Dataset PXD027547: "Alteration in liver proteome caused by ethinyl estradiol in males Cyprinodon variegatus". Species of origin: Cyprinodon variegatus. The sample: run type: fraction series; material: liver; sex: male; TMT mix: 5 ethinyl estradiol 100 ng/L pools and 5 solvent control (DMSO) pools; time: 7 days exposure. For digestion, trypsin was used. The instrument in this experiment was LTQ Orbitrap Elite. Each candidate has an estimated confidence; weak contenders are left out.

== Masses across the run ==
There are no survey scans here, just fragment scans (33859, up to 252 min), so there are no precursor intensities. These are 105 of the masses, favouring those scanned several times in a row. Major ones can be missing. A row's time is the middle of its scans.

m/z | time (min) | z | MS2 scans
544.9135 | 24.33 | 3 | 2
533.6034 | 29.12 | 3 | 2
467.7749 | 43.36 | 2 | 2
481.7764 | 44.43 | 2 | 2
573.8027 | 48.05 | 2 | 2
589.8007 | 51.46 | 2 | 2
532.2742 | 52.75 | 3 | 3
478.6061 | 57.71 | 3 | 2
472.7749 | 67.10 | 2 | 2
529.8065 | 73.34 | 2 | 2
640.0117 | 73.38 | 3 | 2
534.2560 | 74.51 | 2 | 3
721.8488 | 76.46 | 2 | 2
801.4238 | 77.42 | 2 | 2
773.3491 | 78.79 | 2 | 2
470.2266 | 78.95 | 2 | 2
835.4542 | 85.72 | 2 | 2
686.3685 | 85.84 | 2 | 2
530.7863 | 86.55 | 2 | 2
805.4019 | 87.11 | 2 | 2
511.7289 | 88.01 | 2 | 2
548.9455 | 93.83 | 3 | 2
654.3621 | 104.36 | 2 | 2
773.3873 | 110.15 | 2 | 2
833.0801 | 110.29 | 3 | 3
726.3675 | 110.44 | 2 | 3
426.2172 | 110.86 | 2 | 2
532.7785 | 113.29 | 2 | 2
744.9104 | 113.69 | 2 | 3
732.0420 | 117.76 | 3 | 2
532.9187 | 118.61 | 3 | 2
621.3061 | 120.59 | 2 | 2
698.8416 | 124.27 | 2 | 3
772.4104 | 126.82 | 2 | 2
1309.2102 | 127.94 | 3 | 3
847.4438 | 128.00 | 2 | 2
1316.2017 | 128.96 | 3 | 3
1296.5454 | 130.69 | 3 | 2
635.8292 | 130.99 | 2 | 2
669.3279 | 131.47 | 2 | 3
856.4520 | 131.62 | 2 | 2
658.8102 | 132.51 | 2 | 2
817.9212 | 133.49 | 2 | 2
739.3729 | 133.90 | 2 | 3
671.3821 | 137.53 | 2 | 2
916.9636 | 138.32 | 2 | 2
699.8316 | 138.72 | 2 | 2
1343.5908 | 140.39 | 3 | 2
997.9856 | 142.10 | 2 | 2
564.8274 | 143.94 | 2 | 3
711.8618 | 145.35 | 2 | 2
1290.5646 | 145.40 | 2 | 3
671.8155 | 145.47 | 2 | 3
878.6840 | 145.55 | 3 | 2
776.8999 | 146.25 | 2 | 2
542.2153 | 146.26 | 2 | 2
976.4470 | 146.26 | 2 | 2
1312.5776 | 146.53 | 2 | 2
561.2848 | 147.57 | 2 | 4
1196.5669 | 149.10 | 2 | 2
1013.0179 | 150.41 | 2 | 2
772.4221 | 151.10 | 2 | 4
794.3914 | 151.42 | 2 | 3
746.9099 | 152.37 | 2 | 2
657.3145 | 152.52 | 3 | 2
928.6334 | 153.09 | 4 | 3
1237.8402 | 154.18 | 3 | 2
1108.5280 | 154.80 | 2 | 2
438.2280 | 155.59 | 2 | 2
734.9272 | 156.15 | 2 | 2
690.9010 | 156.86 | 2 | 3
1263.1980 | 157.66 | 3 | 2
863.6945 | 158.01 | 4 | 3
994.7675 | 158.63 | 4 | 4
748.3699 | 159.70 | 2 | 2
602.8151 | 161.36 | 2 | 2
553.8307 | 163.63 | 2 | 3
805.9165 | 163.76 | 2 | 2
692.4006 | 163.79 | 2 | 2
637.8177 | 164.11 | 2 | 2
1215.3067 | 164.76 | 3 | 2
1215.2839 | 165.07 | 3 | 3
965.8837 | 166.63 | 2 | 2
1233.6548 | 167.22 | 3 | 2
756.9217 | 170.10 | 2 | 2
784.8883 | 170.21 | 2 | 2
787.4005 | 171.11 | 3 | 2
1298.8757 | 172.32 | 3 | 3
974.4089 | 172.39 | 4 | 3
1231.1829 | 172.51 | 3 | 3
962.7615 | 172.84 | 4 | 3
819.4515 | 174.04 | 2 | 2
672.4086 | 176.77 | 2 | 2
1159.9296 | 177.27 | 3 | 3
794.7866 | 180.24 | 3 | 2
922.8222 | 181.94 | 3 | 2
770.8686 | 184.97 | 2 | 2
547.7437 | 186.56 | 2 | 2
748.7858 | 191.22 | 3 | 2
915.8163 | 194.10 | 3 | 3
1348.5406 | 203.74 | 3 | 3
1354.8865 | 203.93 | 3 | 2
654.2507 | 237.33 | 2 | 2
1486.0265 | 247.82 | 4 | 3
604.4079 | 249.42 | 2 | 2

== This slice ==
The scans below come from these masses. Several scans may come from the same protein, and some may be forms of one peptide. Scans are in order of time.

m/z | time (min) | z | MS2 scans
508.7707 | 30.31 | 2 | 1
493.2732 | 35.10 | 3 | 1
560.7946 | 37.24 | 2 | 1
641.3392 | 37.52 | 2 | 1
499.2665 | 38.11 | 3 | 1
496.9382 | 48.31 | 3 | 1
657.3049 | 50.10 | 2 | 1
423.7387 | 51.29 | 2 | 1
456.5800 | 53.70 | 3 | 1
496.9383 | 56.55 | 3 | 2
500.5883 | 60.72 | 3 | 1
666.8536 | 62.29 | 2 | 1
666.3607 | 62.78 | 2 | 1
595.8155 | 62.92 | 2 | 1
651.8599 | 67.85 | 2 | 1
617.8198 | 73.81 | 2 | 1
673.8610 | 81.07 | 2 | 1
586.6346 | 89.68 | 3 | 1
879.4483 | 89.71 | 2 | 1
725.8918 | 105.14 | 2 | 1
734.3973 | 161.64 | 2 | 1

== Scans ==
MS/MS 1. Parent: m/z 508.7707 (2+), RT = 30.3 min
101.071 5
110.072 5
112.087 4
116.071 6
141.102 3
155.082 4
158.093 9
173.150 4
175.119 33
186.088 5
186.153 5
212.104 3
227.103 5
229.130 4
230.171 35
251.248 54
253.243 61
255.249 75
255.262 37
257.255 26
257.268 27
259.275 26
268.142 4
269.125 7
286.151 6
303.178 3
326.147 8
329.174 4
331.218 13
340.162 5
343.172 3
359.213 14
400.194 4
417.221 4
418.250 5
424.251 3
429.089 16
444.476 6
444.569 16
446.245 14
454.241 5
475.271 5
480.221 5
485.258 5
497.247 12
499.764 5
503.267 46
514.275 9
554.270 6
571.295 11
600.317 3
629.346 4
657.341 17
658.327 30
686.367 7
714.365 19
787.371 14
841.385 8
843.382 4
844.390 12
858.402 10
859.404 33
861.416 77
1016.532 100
Fragment matches:
mz,ion
175.12,y1 +R
303.18,y2 +Q
417.22,y4 +GG
514.28,y5 +P
571.30,y6 +G
286.15,y6²⁺
658.33,y7 +S
359.21,b1 +(tmt)-E
446.25,b2 +S
503.27,b3 +G
600.32,b4 +P
657.34,b5 +G
714.37,b6 +G
158.09,y1-NH3
343.17,y3-NH3
400.19,y4-NH3
497.25,y5-NH3
554.27,y6-NH3
485.26,b3-H2O
331.22,a1
418.25,a2
475.27,a3
629.35,a5
686.37,a6
499.76,p-H2O²⁺
1016.53,p
212.10,internal GPG
269.13,internal GPGG
340.16,internal PGGQ
101.07,immonium Q
112.09,immonium R-NH3
230.17,intact tag
Possible sequences:
- (tmt)-ESGPGGQR: almost certain
Source protein: CTAGE family member 5, ER export factor (A0A3Q2DNC1)

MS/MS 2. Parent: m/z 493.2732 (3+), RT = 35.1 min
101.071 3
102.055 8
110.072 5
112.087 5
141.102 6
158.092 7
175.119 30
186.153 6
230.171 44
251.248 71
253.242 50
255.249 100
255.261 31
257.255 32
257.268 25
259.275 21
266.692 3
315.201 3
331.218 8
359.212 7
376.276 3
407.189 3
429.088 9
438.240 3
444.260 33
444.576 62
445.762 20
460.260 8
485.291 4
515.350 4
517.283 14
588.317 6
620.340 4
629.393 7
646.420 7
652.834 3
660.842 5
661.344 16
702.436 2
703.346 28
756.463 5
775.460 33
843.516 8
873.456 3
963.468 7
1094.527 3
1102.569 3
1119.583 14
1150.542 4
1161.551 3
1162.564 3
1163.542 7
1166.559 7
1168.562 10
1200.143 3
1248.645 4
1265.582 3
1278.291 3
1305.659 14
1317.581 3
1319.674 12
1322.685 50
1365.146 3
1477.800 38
Fragment matches:
mz,ion
175.12,y1 +R
266.69,y2²⁺ +K(tmt)
646.42,y3 +N
775.46,y4 +E
1119.58,y8
359.21,b1 +(tmt)-E
460.26,b2 +T
517.28,b3 +G
588.32,b4 +A
703.35,b5 +D
158.09,y1-NH3
515.35,y2-NH3
629.39,y3-NH3
315.20,y3-NH3²⁺
873.46,y5-NH3
1102.57,y8-NH3
331.22,a1
1477.80,p
102.06,immonium E
112.09,immonium R-NH3
230.17,intact tag
Possible sequences:
- (tmt)-ETGADENK(tmt)R: almost certain
Source protein: Signal recognition particle subunit SRP68 (A0A3Q2D2H6)

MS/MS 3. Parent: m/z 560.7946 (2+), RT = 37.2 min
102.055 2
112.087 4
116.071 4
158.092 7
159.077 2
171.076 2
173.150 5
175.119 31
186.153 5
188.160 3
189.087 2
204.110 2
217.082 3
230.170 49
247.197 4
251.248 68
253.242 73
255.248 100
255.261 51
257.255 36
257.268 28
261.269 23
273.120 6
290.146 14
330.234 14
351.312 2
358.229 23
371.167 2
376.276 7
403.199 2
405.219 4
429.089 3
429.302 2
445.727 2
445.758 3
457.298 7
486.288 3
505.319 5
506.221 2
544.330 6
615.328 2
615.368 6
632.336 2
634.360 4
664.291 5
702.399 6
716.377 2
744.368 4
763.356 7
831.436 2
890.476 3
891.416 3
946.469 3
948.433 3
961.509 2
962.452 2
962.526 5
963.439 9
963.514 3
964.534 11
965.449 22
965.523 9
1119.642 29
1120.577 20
Fragment matches:
mz,ion
175.12,y1 +R
290.15,y2 +D
506.22,y4 +SE
664.29,y6 +SA
763.36,y7 +V
358.23,b1 +(tmt)-Q
457.30,b2 +V
544.33,b3 +S
615.37,b4 +A
702.40,b5 +S
831.44,b6 +E
946.47,b7 +D
158.09,y1-NH3
273.12,y2-NH3
330.23,a1
429.30,a2
1120.58,p
102.06,immonium E
112.09,immonium R-NH3
230.17,intact tag
Possible sequences:
- (tmt)-QVSASEDR: almost certain
Source protein: Lamin B2 (A0A3Q2CXX1)

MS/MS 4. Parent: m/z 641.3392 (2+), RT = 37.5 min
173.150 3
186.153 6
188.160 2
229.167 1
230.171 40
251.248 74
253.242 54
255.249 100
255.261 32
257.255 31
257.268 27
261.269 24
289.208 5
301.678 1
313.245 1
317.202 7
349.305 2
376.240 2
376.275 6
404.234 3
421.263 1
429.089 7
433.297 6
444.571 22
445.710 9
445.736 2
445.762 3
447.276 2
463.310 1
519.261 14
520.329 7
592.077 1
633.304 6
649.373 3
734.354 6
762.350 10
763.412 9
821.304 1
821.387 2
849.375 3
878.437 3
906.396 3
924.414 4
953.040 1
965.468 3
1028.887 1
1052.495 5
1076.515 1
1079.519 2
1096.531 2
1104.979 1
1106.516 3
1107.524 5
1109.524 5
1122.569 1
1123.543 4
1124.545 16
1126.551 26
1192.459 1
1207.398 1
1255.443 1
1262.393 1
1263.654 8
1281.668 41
Fragment matches:
mz,ion
376.28,y1 +K(tmt)
433.30,y2 +G
520.33,y3 +S
649.37,y4 +E
763.41,y5 +N
878.44,y6 +D
965.47,y7 +S
317.20,b1 +(tmt)-S
404.23,b2 +S
519.26,b3 +D
633.30,b4 +N
762.35,b5 +E
849.38,b6 +S
906.40,b7 +G
289.21,a1
376.24,a2
734.35,a5
821.39,a6
1281.67,p
230.17,intact tag
Possible sequences:
- (tmt)-SSDNESGK(tmt): highly likely
Source protein: Signal recognition particle subunit SRP68 (A0A3Q2D2H6)

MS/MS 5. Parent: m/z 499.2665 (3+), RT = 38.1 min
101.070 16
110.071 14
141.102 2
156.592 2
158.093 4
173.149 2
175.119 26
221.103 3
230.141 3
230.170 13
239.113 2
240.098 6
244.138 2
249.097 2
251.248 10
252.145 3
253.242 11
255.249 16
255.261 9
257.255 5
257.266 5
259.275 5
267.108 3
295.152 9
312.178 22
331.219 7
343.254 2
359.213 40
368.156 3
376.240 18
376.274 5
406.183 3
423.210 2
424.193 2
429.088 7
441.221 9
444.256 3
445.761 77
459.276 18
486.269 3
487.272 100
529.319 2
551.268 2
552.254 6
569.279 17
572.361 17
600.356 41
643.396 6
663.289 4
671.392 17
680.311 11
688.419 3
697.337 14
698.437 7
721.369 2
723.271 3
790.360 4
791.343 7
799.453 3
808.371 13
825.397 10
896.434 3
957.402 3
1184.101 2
Fragment matches:
mz,ion
175.12,y1 +R
312.18,y2 +H
156.59,y2²⁺
441.22,y3 +E
569.28,y4 +Q
697.34,y5 +Q
825.40,y6 +Q
896.43,y7 +A
359.21,b1 +(tmt)-E
487.27,b2 +Q
600.36,b3 +L
671.39,b4 +A
799.45,b5 +Q
158.09,y1-NH3
295.15,y2-NH3
423.21,y3-H2O
424.19,y3-NH3
551.27,y4-H2O
552.25,y4-NH3
680.31,y5-NH3
808.37,y6-NH3
331.22,a1
459.28,a2
572.36,a3
643.40,a4
239.11,internal EH-CO
249.10,internal EH-H2O
267.11,internal EH
101.07,immonium Q
110.07,immonium H
230.17,intact tag
Possible sequences:
- (tmt)-EQLAQQQEHR: almost certain
Source protein: CTAGE family member 5, ER export factor (A0A3Q2DNC1)

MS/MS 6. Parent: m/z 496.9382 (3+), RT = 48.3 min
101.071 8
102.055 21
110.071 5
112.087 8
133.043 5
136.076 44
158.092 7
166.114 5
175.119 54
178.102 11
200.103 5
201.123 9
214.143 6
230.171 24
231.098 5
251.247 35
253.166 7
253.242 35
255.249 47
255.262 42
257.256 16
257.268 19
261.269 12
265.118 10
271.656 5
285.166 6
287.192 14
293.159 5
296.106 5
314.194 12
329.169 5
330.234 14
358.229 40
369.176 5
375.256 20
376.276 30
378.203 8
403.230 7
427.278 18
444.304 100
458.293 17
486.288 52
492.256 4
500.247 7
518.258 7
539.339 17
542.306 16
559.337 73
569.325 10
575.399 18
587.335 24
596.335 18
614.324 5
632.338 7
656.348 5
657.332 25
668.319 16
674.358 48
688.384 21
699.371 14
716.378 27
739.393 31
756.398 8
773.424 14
Fragment matches:
mz,ion
175.12,y1 +R
166.11,y2²⁺ +R
444.30,y3 +L
559.34,y4 +D
674.36,y5 +N(deam)
773.42,y6 +V
287.19,b1 +(tmt)-G
358.23,b2 +A
486.29,b3 +Q
587.34,b4 +T
716.38,b5 +E
158.09,y1-NH3
314.19,y2-NH3
427.28,y3-NH3
214.14,y3-NH3²⁺
542.31,y4-NH3
271.66,y4-NH3²⁺
656.35,y5-H2O
657.33,y5-NH3
329.17,y5-NH3²⁺
756.40,y6-NH3
569.33,b4-H2O
330.23,a2
458.29,a3
688.38,a5
200.10,internal AQ
231.10,internal TE
500.25,internal N(deam)DLR
101.07,immonium Q
102.06,immonium E
112.09,immonium R-NH3
230.17,intact tag
Possible sequences:
- (tmt)-GAQTEVN(deam)DLRR: almost certain
Source protein: Keratin 18a, tandem duplicate 1 (A0A3Q2DAG1) (or a close relative)

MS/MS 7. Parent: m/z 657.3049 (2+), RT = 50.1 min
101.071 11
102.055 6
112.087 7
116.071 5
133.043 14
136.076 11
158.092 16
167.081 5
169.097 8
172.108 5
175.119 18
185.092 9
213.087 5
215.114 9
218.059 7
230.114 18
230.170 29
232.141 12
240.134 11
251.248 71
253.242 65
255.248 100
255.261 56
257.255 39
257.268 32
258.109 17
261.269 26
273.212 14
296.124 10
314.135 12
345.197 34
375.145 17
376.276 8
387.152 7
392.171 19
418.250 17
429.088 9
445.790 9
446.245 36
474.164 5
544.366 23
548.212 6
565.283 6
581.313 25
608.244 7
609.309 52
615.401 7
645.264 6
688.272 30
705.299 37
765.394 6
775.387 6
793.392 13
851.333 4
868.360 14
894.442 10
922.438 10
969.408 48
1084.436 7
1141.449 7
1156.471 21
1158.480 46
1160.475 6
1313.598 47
Fragment matches:
mz,ion
175.12,y1 +R
232.14,y2 +G
392.17,y3 +C(cam)
608.24,y5 +SE
705.30,y6 +P
868.36,y7 +Y
969.41,y8 +T
345.20,b1 +(tmt)-D
446.25,b2 +T
609.31,b3 +Y
793.39,b5 +PS
922.44,b6 +E
158.09,y1-NH3
215.11,y2-NH3
375.15,y3-NH3
688.27,y6-NH3
851.33,y7-NH3
775.39,b5-H2O
418.25,a2
581.31,a3
765.39,a5
894.44,a6
1313.60,p
296.12,internal PSE-H2O
314.14,internal PSE
474.16,internal PSEC(cam)
102.06,immonium E
112.09,immonium R-NH3
133.04,immonium C(cam)
136.08,immonium Y
230.17,intact tag
Possible sequences:
- (tmt)-DTYPSEC(cam)GR: almost certain
Source protein: Phosphoglucomutase 2 (A0A3Q2G2J3)

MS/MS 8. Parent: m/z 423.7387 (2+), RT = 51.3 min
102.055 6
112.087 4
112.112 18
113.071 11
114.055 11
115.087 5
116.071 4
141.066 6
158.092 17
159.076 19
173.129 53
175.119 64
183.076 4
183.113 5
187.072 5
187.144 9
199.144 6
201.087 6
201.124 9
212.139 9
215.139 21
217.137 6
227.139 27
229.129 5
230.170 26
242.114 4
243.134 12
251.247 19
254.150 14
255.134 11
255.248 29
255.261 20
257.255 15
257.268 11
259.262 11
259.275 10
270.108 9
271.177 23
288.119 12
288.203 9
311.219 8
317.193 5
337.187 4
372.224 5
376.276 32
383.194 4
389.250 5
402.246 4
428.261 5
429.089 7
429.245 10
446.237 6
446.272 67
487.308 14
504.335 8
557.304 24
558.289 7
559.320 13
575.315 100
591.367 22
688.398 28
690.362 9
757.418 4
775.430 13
Fragment matches:
mz,ion
175.12,y1 +R
288.20,y2 +L
389.25,y3 +T
446.27,y4 +G
575.32,y5 +E
688.40,y6 +L
775.43,y7 +S
159.08,b2 +AS
158.09,y1-NH3
271.18,y2-NH3
372.22,y3-NH3
428.26,y4-H2O
429.25,y4-NH3
557.30,y5-H2O
558.29,y5-NH3
757.42,y7-H2O
141.07,b2-H2O
254.15,b3-H2O
383.19,b4-H2O
173.13,internal SL-CO
183.11,internal SL-H2O
187.07,internal EG
187.14,internal TL-CO
201.12,internal SL
215.14,internal TL
243.13,internal LE
270.11,internal EGT-H2O
288.12,internal EGT
102.06,immonium E
112.09,immonium R-NH3
Possible sequences:
- ASLEGTLR: almost certain
Source protein: Keratin 18a, tandem duplicate 1 (A0A3Q2DAG1) (or a close relative)

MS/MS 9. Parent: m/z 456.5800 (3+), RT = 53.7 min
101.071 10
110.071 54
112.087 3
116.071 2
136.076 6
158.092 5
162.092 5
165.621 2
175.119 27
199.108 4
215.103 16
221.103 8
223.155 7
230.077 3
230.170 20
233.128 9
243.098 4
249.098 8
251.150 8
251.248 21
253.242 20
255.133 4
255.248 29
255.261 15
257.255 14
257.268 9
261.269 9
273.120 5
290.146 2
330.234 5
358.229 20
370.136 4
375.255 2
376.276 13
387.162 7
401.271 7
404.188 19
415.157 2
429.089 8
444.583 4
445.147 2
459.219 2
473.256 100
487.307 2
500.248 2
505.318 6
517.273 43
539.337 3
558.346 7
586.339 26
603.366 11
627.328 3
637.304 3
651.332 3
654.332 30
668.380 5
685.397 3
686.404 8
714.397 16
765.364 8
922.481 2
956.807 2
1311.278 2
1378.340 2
Fragment matches:
mz,ion
175.12,y1 +R
290.15,y2 +D
404.19,y3 +N
517.27,y4 +L
654.33,y5 +H
358.23,b1 +(tmt)-Q
473.26,b2 +D
586.34,b3 +L
714.40,b4 +Q
158.09,y1-NH3
273.12,y2-NH3
387.16,y3-NH3
500.25,y4-NH3
637.30,y5-NH3
765.36,y6-NH3
330.23,a1
558.35,a3
686.40,a4
223.16,internal HL-CO
230.08,internal ND
251.15,internal HL
101.07,immonium Q
110.07,immonium H
112.09,immonium R-NH3
230.17,intact tag
Possible sequences:
- (tmt)-QDLQHLNDR: almost certain
Source protein: Lamin B2 (A0A3Q2CXX1)

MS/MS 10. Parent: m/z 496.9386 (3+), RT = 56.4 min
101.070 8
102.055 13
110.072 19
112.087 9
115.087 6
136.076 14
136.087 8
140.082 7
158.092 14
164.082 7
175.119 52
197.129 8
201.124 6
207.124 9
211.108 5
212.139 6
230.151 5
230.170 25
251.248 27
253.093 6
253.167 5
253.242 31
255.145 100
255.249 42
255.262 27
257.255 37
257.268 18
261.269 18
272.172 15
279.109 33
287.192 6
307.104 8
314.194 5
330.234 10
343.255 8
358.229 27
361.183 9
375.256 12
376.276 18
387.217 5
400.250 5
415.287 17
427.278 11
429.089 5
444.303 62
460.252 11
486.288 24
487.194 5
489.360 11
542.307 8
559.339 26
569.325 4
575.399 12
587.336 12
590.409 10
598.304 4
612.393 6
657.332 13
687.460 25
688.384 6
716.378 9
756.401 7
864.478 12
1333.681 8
The same precursor as scan 6, but 8 min later. Shared peaks include scan 6's b1, b2, b3, b4, b5, y1 and y3.
Fragment matches:
mz,ion
175.12,y1 +R
444.30,y3 +LR
387.22,y6²⁺ +VN(deam)D
287.19,b1 +(tmt)-G
358.23,b2 +A
486.29,b3 +Q
587.34,b4 +T
716.38,b5 +E
158.09,y1-NH3
314.19,y2-NH3
427.28,y3-NH3
542.31,y4-NH3
657.33,y5-NH3
756.40,y6-NH3
569.33,b4-H2O
330.23,a2
559.34,a4
688.38,a5
101.07,immonium Q
102.06,immonium E
112.09,immonium R-NH3
230.17,intact tag
Possible sequences:
- (tmt)-GAQTEVN(deam)DLRR: almost certain
Source protein: Keratin 18a, tandem duplicate 1 (A0A3Q2DAG1) (or a close relative)

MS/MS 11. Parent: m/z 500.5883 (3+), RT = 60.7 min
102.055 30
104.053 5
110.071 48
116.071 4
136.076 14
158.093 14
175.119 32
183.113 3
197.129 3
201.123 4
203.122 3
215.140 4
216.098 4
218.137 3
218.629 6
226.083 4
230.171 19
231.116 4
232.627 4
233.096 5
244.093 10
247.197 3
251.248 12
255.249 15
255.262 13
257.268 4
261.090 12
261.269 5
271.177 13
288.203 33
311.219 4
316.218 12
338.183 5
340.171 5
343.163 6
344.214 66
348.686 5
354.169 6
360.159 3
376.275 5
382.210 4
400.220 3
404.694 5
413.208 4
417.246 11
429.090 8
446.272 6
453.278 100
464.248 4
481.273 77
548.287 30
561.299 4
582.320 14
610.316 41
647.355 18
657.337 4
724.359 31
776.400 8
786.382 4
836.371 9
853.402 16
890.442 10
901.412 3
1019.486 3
Fragment matches:
mz,ion
175.12,y1 +R
288.20,y2 +L
417.25,y3 +E
548.29,y4 +M
647.36,y5 +V
776.40,y6 +E
890.44,y7 +N
1019.49,y8 +E
344.21,b1 +(tmt)-N
481.27,b2 +H
610.32,b3 +E
724.36,b4 +N
853.40,b5 +E
158.09,y1-NH3
271.18,y2-NH3
400.22,y3-NH3
464.25,b2-NH3
232.63,b2-NH3²⁺
354.17,b4-NH3²⁺
836.37,b5-NH3
316.22,a1
453.28,a2
582.32,a3
203.12,internal VM-CO
216.10,internal EN-CO
226.08,internal EN-H2O
231.12,internal VM
233.10,internal ME-CO
244.09,internal EN
261.09,internal ME
343.16,internal NEV
360.16,internal EVM
102.06,immonium E
104.05,immonium M
110.07,immonium H
230.17,intact tag
Possible sequences:
- (tmt)-NHENEVMELR: almost certain
Source protein: Keratin 18a, tandem duplicate 1 (A0A3Q2DAG1) (or a close relative)

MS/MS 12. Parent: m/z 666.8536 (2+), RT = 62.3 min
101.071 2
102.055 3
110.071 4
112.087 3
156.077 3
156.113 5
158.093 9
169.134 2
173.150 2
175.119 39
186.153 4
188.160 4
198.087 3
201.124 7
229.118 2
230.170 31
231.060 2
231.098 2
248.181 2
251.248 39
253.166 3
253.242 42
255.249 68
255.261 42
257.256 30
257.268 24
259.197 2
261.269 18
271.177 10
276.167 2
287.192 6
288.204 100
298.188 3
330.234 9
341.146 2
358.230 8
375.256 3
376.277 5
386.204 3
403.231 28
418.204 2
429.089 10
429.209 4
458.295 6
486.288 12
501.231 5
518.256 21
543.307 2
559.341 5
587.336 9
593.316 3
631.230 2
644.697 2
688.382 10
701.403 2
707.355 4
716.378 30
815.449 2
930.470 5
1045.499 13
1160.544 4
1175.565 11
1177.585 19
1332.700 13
Against scan 6, this peptide measures about 156.10 Da lighter. Shared peaks include that scan's b1, b2, b3, b4, b5 and y1. Shifted by that mass: that scan's y3 to 288.20 (y2 here), y4 to 403.23 (y3 here), y5 to 518.26 (y4 here).
Fragment matches:
mz,ion
175.12,y1 +R
288.20,y2 +L
403.23,y3 +D
518.26,y4 +N(deam)
287.19,b1 +(tmt)-G
358.23,b2 +A
486.29,b3 +Q
587.34,b4 +T
716.38,b5 +E
815.45,b6 +V
930.47,b7 +N(deam)
1045.50,b8 +D
158.09,y1-NH3
271.18,y2-NH3
386.20,y3-NH3
501.23,y4-NH3
259.20,a1
330.23,a2
458.30,a3
559.34,a4
688.38,a5
1332.70,p
201.12,internal EV-CO
229.12,internal EV
231.06,internal N(deam)D
231.10,internal TE
101.07,immonium Q
102.06,immonium E
112.09,immonium R-NH3
230.17,intact tag
Possible sequences:
- (tmt)-GAQTEVN(deam)DLR: almost certain
Source protein: Keratin 18a, tandem duplicate 1 (A0A3Q2DAG1) (or a close relative)

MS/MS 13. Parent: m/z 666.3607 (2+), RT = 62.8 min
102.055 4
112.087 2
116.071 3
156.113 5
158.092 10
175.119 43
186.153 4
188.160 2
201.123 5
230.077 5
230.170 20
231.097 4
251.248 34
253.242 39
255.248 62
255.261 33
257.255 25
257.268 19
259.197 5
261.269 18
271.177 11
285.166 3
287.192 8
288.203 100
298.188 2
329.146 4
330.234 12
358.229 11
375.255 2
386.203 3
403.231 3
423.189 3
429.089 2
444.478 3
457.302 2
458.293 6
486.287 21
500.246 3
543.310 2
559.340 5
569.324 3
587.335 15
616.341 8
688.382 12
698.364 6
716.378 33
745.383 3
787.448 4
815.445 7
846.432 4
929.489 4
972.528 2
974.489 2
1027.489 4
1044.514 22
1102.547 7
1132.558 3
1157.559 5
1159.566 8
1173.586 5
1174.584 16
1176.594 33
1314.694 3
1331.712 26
Relative to scan 12, the neutral mass is about 0.99 Da lighter. The peaks in common include that scan's b2, b3, b4, b5, b6, y1, y2 and y3. Moved by the same mass: scan 12's b7 to 929.49, b8 to 1044.51.
Fragment matches:
mz,ion
175.12,y1 +R
288.20,y2 +L
403.23,y3 +D
616.34,y5 +VN
745.38,y6 +E
846.43,y7 +T
974.49,y8 +Q
287.19,b1 +(tmt)-G
358.23,b2 +A
486.29,b3 +Q
587.34,b4 +T
716.38,b5 +E
815.45,b6 +V
929.49,b7 +N
1044.51,b8 +D
158.09,y1-NH3
271.18,y2-NH3
386.20,y3-NH3
500.25,y4-NH3
569.32,b4-H2O
698.36,b5-H2O
1027.49,b8-NH3
259.20,a1
330.23,a2
458.29,a3
559.34,a4
688.38,a5
787.45,a6
1331.71,p
230.08,internal ND
231.10,internal TE
329.15,internal VND
102.06,immonium E
112.09,immonium R-NH3
230.17,intact tag
Possible sequences:
- (tmt)-GAQTEVNDLR: almost certain
Source protein: Keratin 18a, tandem duplicate 1 (A0A3Q2DAG1) (or a close relative)

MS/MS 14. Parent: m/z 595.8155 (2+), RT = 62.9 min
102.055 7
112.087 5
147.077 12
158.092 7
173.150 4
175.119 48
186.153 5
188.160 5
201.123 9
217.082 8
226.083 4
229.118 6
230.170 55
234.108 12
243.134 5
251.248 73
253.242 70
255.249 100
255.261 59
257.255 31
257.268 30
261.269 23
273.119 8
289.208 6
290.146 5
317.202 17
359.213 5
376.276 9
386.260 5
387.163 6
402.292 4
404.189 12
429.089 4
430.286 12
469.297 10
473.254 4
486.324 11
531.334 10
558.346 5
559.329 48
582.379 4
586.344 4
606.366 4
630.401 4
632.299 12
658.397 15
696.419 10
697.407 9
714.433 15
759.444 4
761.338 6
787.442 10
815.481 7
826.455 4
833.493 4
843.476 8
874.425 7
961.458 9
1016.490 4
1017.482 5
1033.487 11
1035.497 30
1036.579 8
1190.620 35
Fragment matches:
mz,ion
175.12,y1 +R
290.15,y2 +D
404.19,y3 +N
632.30,y5 +VE
761.34,y6 +E
874.43,y7 +L
317.20,b1 +(tmt)-S
430.29,b2 +L
559.33,b3 +E
658.40,b4 +V
787.44,b5 +E
158.09,y1-NH3
273.12,y2-NH3
387.16,y3-NH3
289.21,a1
402.29,a2
531.33,a3
630.40,a4
759.44,a5
1190.62,p
102.06,immonium E
112.09,immonium R-NH3
230.17,intact tag
Possible sequences:
- (tmt)-SLEVENDR: almost certain
Source protein: Lamin B2 (A0A3Q2CXX1)

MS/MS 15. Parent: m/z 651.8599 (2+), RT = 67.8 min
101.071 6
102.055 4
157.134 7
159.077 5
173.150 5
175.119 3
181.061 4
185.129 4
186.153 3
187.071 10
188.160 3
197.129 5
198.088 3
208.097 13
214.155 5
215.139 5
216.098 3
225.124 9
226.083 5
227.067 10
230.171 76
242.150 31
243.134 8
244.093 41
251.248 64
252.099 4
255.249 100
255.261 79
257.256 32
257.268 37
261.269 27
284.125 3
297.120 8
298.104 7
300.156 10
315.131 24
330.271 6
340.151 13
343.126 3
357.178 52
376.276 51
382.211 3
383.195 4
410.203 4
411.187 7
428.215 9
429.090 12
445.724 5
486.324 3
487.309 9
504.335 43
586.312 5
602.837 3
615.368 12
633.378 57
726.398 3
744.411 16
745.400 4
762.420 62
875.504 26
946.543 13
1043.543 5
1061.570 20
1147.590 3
Fragment matches:
mz,ion
376.28,y1 +K(tmt)
504.34,y2 +Q
633.38,y3 +E
762.42,y4 +E
875.50,y5 +L
946.54,y6 +A
1061.57,y7 +D
242.15,b2 +LQ
357.18,b3 +D
428.22,b4 +A
486.32,y2-H2O
487.31,y2-NH3
615.37,y3-H2O
744.41,y4-H2O
745.40,y4-NH3
586.31,y8-H2O²⁺
225.12,b2-NH3
340.15,b3-NH3
410.20,b4-H2O
411.19,b4-NH3
214.16,a2
157.13,internal AL-CO
159.08,internal DA-CO
185.13,internal AL
187.07,internal DA
215.14,internal LE-CO
216.10,internal QD-CO
243.13,internal LE
244.09,internal QD
300.16,internal DAL
315.13,internal QDA
101.07,immonium Q
102.06,immonium E
230.17,intact tag
Possible sequences:
- LQDALEEQK(tmt): almost certain
Source protein: Keratin 18a, tandem duplicate 1 (A0A3Q2DAG1) (or a close relative)

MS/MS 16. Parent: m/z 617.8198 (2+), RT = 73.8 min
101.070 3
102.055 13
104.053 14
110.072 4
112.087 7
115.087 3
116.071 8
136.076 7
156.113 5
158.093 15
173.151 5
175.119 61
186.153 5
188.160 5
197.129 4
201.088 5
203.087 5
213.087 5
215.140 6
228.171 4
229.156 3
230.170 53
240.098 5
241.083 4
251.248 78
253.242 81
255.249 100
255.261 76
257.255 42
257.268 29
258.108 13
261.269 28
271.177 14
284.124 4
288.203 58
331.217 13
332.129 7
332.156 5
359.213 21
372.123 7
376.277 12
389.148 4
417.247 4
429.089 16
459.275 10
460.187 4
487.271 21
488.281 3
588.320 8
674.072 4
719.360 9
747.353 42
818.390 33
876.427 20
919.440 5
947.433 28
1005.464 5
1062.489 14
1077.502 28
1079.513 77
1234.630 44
Fragment matches:
mz,ion
175.12,y1 +R
288.20,y2 +L
417.25,y3 +E
488.28,y4 +A
876.43,y7 +QEM
359.21,b1 +(tmt)-E
487.27,b2 +Q
747.35,b4 +EM
818.39,b5 +A
947.43,b6 +E
158.09,y1-NH3
271.18,y2-NH3
331.22,a1
459.28,a2
588.32,a3
719.36,a4
919.44,a6
1234.63,p
332.13,internal EMA
389.15,internal QEM
460.19,internal QEMA
101.07,immonium Q
102.06,immonium E
104.05,immonium M
112.09,immonium R-NH3
230.17,intact tag
Possible sequences:
- (tmt)-EQEMAELR: almost certain
Source protein: Lamin B2 (A0A3Q2CXX1)

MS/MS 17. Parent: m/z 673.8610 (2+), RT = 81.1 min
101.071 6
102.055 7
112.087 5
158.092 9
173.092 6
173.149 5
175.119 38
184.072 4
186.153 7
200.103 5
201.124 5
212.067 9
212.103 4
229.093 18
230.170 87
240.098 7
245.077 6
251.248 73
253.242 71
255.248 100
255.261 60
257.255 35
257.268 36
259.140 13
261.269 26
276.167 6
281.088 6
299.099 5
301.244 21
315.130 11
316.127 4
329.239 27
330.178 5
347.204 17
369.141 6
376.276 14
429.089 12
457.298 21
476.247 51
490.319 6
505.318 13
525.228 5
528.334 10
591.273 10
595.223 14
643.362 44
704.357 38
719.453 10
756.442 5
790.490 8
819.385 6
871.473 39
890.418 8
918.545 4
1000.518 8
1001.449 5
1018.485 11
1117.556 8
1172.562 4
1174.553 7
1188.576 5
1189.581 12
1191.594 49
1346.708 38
Fragment matches:
mz,ion
175.12,y1 +R
276.17,y2 +T
347.20,y3 +A
476.25,y4 +E
591.27,y5 +D
704.36,y6 +L
819.39,y7 +D
890.42,y8 +A
1018.49,y9 +Q
329.24,b1 +(tmt)-V
457.30,b2 +Q
528.33,b3 +A
643.36,b4 +D
756.44,b5 +L
871.47,b6 +D
1000.52,b7 +E
158.09,y1-NH3
259.14,y2-NH3
330.18,y3-NH3
1001.45,y9-NH3
301.24,a1
1346.71,p
315.13,internal QAD
101.07,immonium Q
102.06,immonium E
112.09,immonium R-NH3
230.17,intact tag
Possible sequences:
- (tmt)-VQADLDEATR: almost certain
Source protein: Lamin B2 (A0A3Q2CXX1)

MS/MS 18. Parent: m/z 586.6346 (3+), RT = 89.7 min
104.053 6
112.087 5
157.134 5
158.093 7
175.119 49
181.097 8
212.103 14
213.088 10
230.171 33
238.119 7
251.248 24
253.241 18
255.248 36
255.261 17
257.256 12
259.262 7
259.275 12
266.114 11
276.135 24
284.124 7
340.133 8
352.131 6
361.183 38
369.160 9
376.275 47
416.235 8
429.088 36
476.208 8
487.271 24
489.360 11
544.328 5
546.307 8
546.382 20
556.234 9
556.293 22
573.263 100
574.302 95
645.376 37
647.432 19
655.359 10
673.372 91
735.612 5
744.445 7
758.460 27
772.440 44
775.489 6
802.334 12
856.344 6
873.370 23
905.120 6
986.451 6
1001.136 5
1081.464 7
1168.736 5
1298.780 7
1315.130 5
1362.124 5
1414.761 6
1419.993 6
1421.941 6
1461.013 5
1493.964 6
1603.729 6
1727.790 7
Fragment matches:
mz,ion
175.12,y1 +R
361.18,y3 +AD
181.10,y3²⁺
476.21,y4 +D
573.26,y5 +P
802.33,y7 +ND
873.37,y8 +A
986.45,y9 +L
416.24,b2 +(tmt)-EG
487.27,b3 +A
574.30,b4 +S
673.37,b5 +V
772.44,b6 +V
158.09,y1-NH3
556.23,y5-NH3
856.34,y8-NH3
556.29,b4-H2O
655.36,b5-H2O
546.31,a4
645.38,a5
744.45,a6
213.09,internal DP
284.12,internal PDA
112.09,immonium R-NH3
230.17,intact tag
Possible sequences:
- (tmt)-EGASVVLANDPDADR: almost certain
Source protein: Phosphoglucomutase 2 (A0A3Q2G2J3)

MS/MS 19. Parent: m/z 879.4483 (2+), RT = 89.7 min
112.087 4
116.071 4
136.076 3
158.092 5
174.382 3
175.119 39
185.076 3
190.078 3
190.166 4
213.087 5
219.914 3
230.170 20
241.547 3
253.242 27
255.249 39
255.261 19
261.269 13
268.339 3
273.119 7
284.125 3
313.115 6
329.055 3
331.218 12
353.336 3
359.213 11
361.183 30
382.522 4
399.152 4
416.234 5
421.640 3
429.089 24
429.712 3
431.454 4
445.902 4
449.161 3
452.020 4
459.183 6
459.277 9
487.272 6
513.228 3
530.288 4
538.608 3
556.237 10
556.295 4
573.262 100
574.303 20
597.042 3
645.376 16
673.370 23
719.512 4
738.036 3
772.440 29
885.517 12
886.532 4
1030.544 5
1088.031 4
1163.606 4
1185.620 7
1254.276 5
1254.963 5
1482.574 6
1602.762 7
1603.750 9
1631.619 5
The same neutral mass as scan 18, at another charge and at about the same time. The peaks in common include that scan's b2, b3, b4, b5, b6, y1, y3 and y5.
Fragment matches:
mz,ion
175.12,y1 +R
361.18,y3 +AD
573.26,y5 +PD
359.21,b1 +(tmt)-E
416.23,b2 +G
487.27,b3 +A
574.30,b4 +S
673.37,b5 +V
772.44,b6 +V
885.52,b7 +L
158.09,y1-NH3
273.12,y2-NH3
459.18,y4-NH3
556.24,y5-NH3
556.30,b4-H2O
331.22,a1
459.28,a3
645.38,a5
213.09,internal DP
284.13,internal PDA
399.15,internal DPDA
112.09,immonium R-NH3
230.17,intact tag
Possible sequences:
- (tmt)-EGASVVLANDPDADR: almost certain
Source protein: Phosphoglucomutase 2 (A0A3Q2G2J3)

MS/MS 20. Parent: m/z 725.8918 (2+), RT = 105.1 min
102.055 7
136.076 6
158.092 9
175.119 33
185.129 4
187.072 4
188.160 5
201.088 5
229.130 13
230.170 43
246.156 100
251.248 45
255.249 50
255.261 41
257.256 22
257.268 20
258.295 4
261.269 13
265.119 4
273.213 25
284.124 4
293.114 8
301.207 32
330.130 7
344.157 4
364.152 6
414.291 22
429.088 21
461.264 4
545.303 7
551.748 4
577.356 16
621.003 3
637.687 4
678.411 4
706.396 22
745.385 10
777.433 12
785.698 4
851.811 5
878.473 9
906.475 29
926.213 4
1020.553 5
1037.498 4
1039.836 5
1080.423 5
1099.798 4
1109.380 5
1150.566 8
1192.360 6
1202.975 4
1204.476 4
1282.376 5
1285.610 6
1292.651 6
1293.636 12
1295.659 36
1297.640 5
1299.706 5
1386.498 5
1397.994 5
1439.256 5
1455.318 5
Fragment matches:
mz,ion
175.12,y1 +R
246.16,y2 +A
545.30,y5 +LAD
745.39,y7 +AE
1037.50,y9 +YE
1150.57,y10 +L
301.21,b1 +(tmt)-A
414.29,b2 +L
577.36,b3 +Y
706.40,b4 +E
777.43,b5 +A
906.48,b6 +E
158.09,y1-NH3
229.13,y2-NH3
344.16,y3-NH3
273.21,a1
185.13,internal LA
187.07,internal AD
201.09,internal EA
265.12,internal YE-CO
293.11,internal YE
330.13,internal EAE
364.15,internal YEA
102.06,immonium E
136.08,immonium Y
230.17,intact tag
Possible sequences:
- (tmt)-ALYEAELADAR: almost certain
Source protein: Lamin B2 (A0A3Q2CXX1)

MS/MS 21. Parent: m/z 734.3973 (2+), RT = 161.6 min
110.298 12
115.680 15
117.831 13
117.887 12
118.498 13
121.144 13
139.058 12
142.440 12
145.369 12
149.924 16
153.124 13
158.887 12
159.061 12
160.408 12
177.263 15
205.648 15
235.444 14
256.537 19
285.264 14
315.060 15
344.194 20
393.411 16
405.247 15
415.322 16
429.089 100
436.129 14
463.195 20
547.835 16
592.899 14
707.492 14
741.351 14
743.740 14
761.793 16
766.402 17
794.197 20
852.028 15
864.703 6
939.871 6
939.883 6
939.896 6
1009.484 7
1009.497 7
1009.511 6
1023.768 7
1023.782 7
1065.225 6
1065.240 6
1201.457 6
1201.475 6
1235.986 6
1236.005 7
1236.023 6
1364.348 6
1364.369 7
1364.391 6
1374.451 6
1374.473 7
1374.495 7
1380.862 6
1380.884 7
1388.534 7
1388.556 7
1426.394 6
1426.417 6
Fragment matches: none made
Possible sequences: no peptide assigned

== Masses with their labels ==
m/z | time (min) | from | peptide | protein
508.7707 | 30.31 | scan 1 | (tmt)-ESGPGGQR | CTAGE family member 5, ER export factor (A0A3Q2DNC1)
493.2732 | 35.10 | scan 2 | (tmt)-ETGADENK(tmt)R | Signal recognition particle subunit SRP68 (A0A3Q2D2H6)
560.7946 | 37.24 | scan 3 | (tmt)-QVSASEDR | Lamin B2 (A0A3Q2CXX1)
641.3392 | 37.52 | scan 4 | (tmt)-SSDNESGK(tmt) | Signal recognition particle subunit SRP68 (A0A3Q2D2H6)
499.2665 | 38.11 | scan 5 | (tmt)-EQLAQQQEHR | CTAGE family member 5, ER export factor (A0A3Q2DNC1)
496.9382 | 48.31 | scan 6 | (tmt)-GAQTEVN(deam)DLRR | Keratin 18a, tandem duplicate 1 (A0A3Q2DAG1) (or a close relative)
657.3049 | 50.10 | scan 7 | (tmt)-DTYPSEC(cam)GR | Phosphoglucomutase 2 (A0A3Q2G2J3)
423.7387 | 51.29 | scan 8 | ASLEGTLR | Keratin 18a, tandem duplicate 1 (A0A3Q2DAG1) (or a close relative)
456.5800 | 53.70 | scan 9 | (tmt)-QDLQHLNDR | Lamin B2 (A0A3Q2CXX1)
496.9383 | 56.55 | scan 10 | (tmt)-GAQTEVN(deam)DLRR | Keratin 18a, tandem duplicate 1 (A0A3Q2DAG1) (or a close relative)
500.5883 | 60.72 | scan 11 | (tmt)-NHENEVMELR | Keratin 18a, tandem duplicate 1 (A0A3Q2DAG1) (or a close relative)
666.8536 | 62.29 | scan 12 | (tmt)-GAQTEVN(deam)DLR | Keratin 18a, tandem duplicate 1 (A0A3Q2DAG1) (or a close relative)
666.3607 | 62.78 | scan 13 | (tmt)-GAQTEVNDLR | Keratin 18a, tandem duplicate 1 (A0A3Q2DAG1) (or a close relative)
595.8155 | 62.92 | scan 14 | (tmt)-SLEVENDR | Lamin B2 (A0A3Q2CXX1)
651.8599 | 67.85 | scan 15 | LQDALEEQK(tmt) | Keratin 18a, tandem duplicate 1 (A0A3Q2DAG1) (or a close relative)
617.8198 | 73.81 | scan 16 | (tmt)-EQEMAELR | Lamin B2 (A0A3Q2CXX1)
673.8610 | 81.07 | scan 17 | (tmt)-VQADLDEATR | Lamin B2 (A0A3Q2CXX1)
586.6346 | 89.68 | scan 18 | (tmt)-EGASVVLANDPDADR | Phosphoglucomutase 2 (A0A3Q2G2J3)
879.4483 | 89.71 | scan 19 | (tmt)-EGASVVLANDPDADR | Phosphoglucomutase 2 (A0A3Q2G2J3)
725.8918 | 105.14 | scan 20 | (tmt)-ALYEAELADAR | Lamin B2 (A0A3Q2CXX1)
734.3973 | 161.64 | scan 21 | unassigned | -

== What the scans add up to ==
- Scans 1 and 5: 2 peptides of CTAGE family member 5, ER export factor (A0A3Q2DNC1). These scans cover residues 161-170 and 675-682 of its 809 residues.
- Scans 2 and 4: 2 peptides of Signal recognition particle subunit SRP68 (A0A3Q2D2H6). These scans cover residues 307-314 and 350-358 of its 567 residues.
- Scans 3, 9, 14, 16, 17 and 20: 6 peptides of Lamin B2 (A0A3Q2CXX1). These scans cover residues 33-41, 51-58, 79-89, 109-118, 312-319 and 342-349 of its 577 residues.
- Scans 6, 8, 10, 11, 12, 13 and 15: 5 peptides of Keratin 18a, tandem duplicate 1 (A0A3Q2DAG1). These scans cover residues 222-231, 297-307, 324-331 and 397-405 of its 434 residues.
- Scans 7, 18 and 19: 2 peptides of Phosphoglucomutase 2 (A0A3Q2G2J3). These scans cover residues 311-325 and 503-511 of its 611 residues.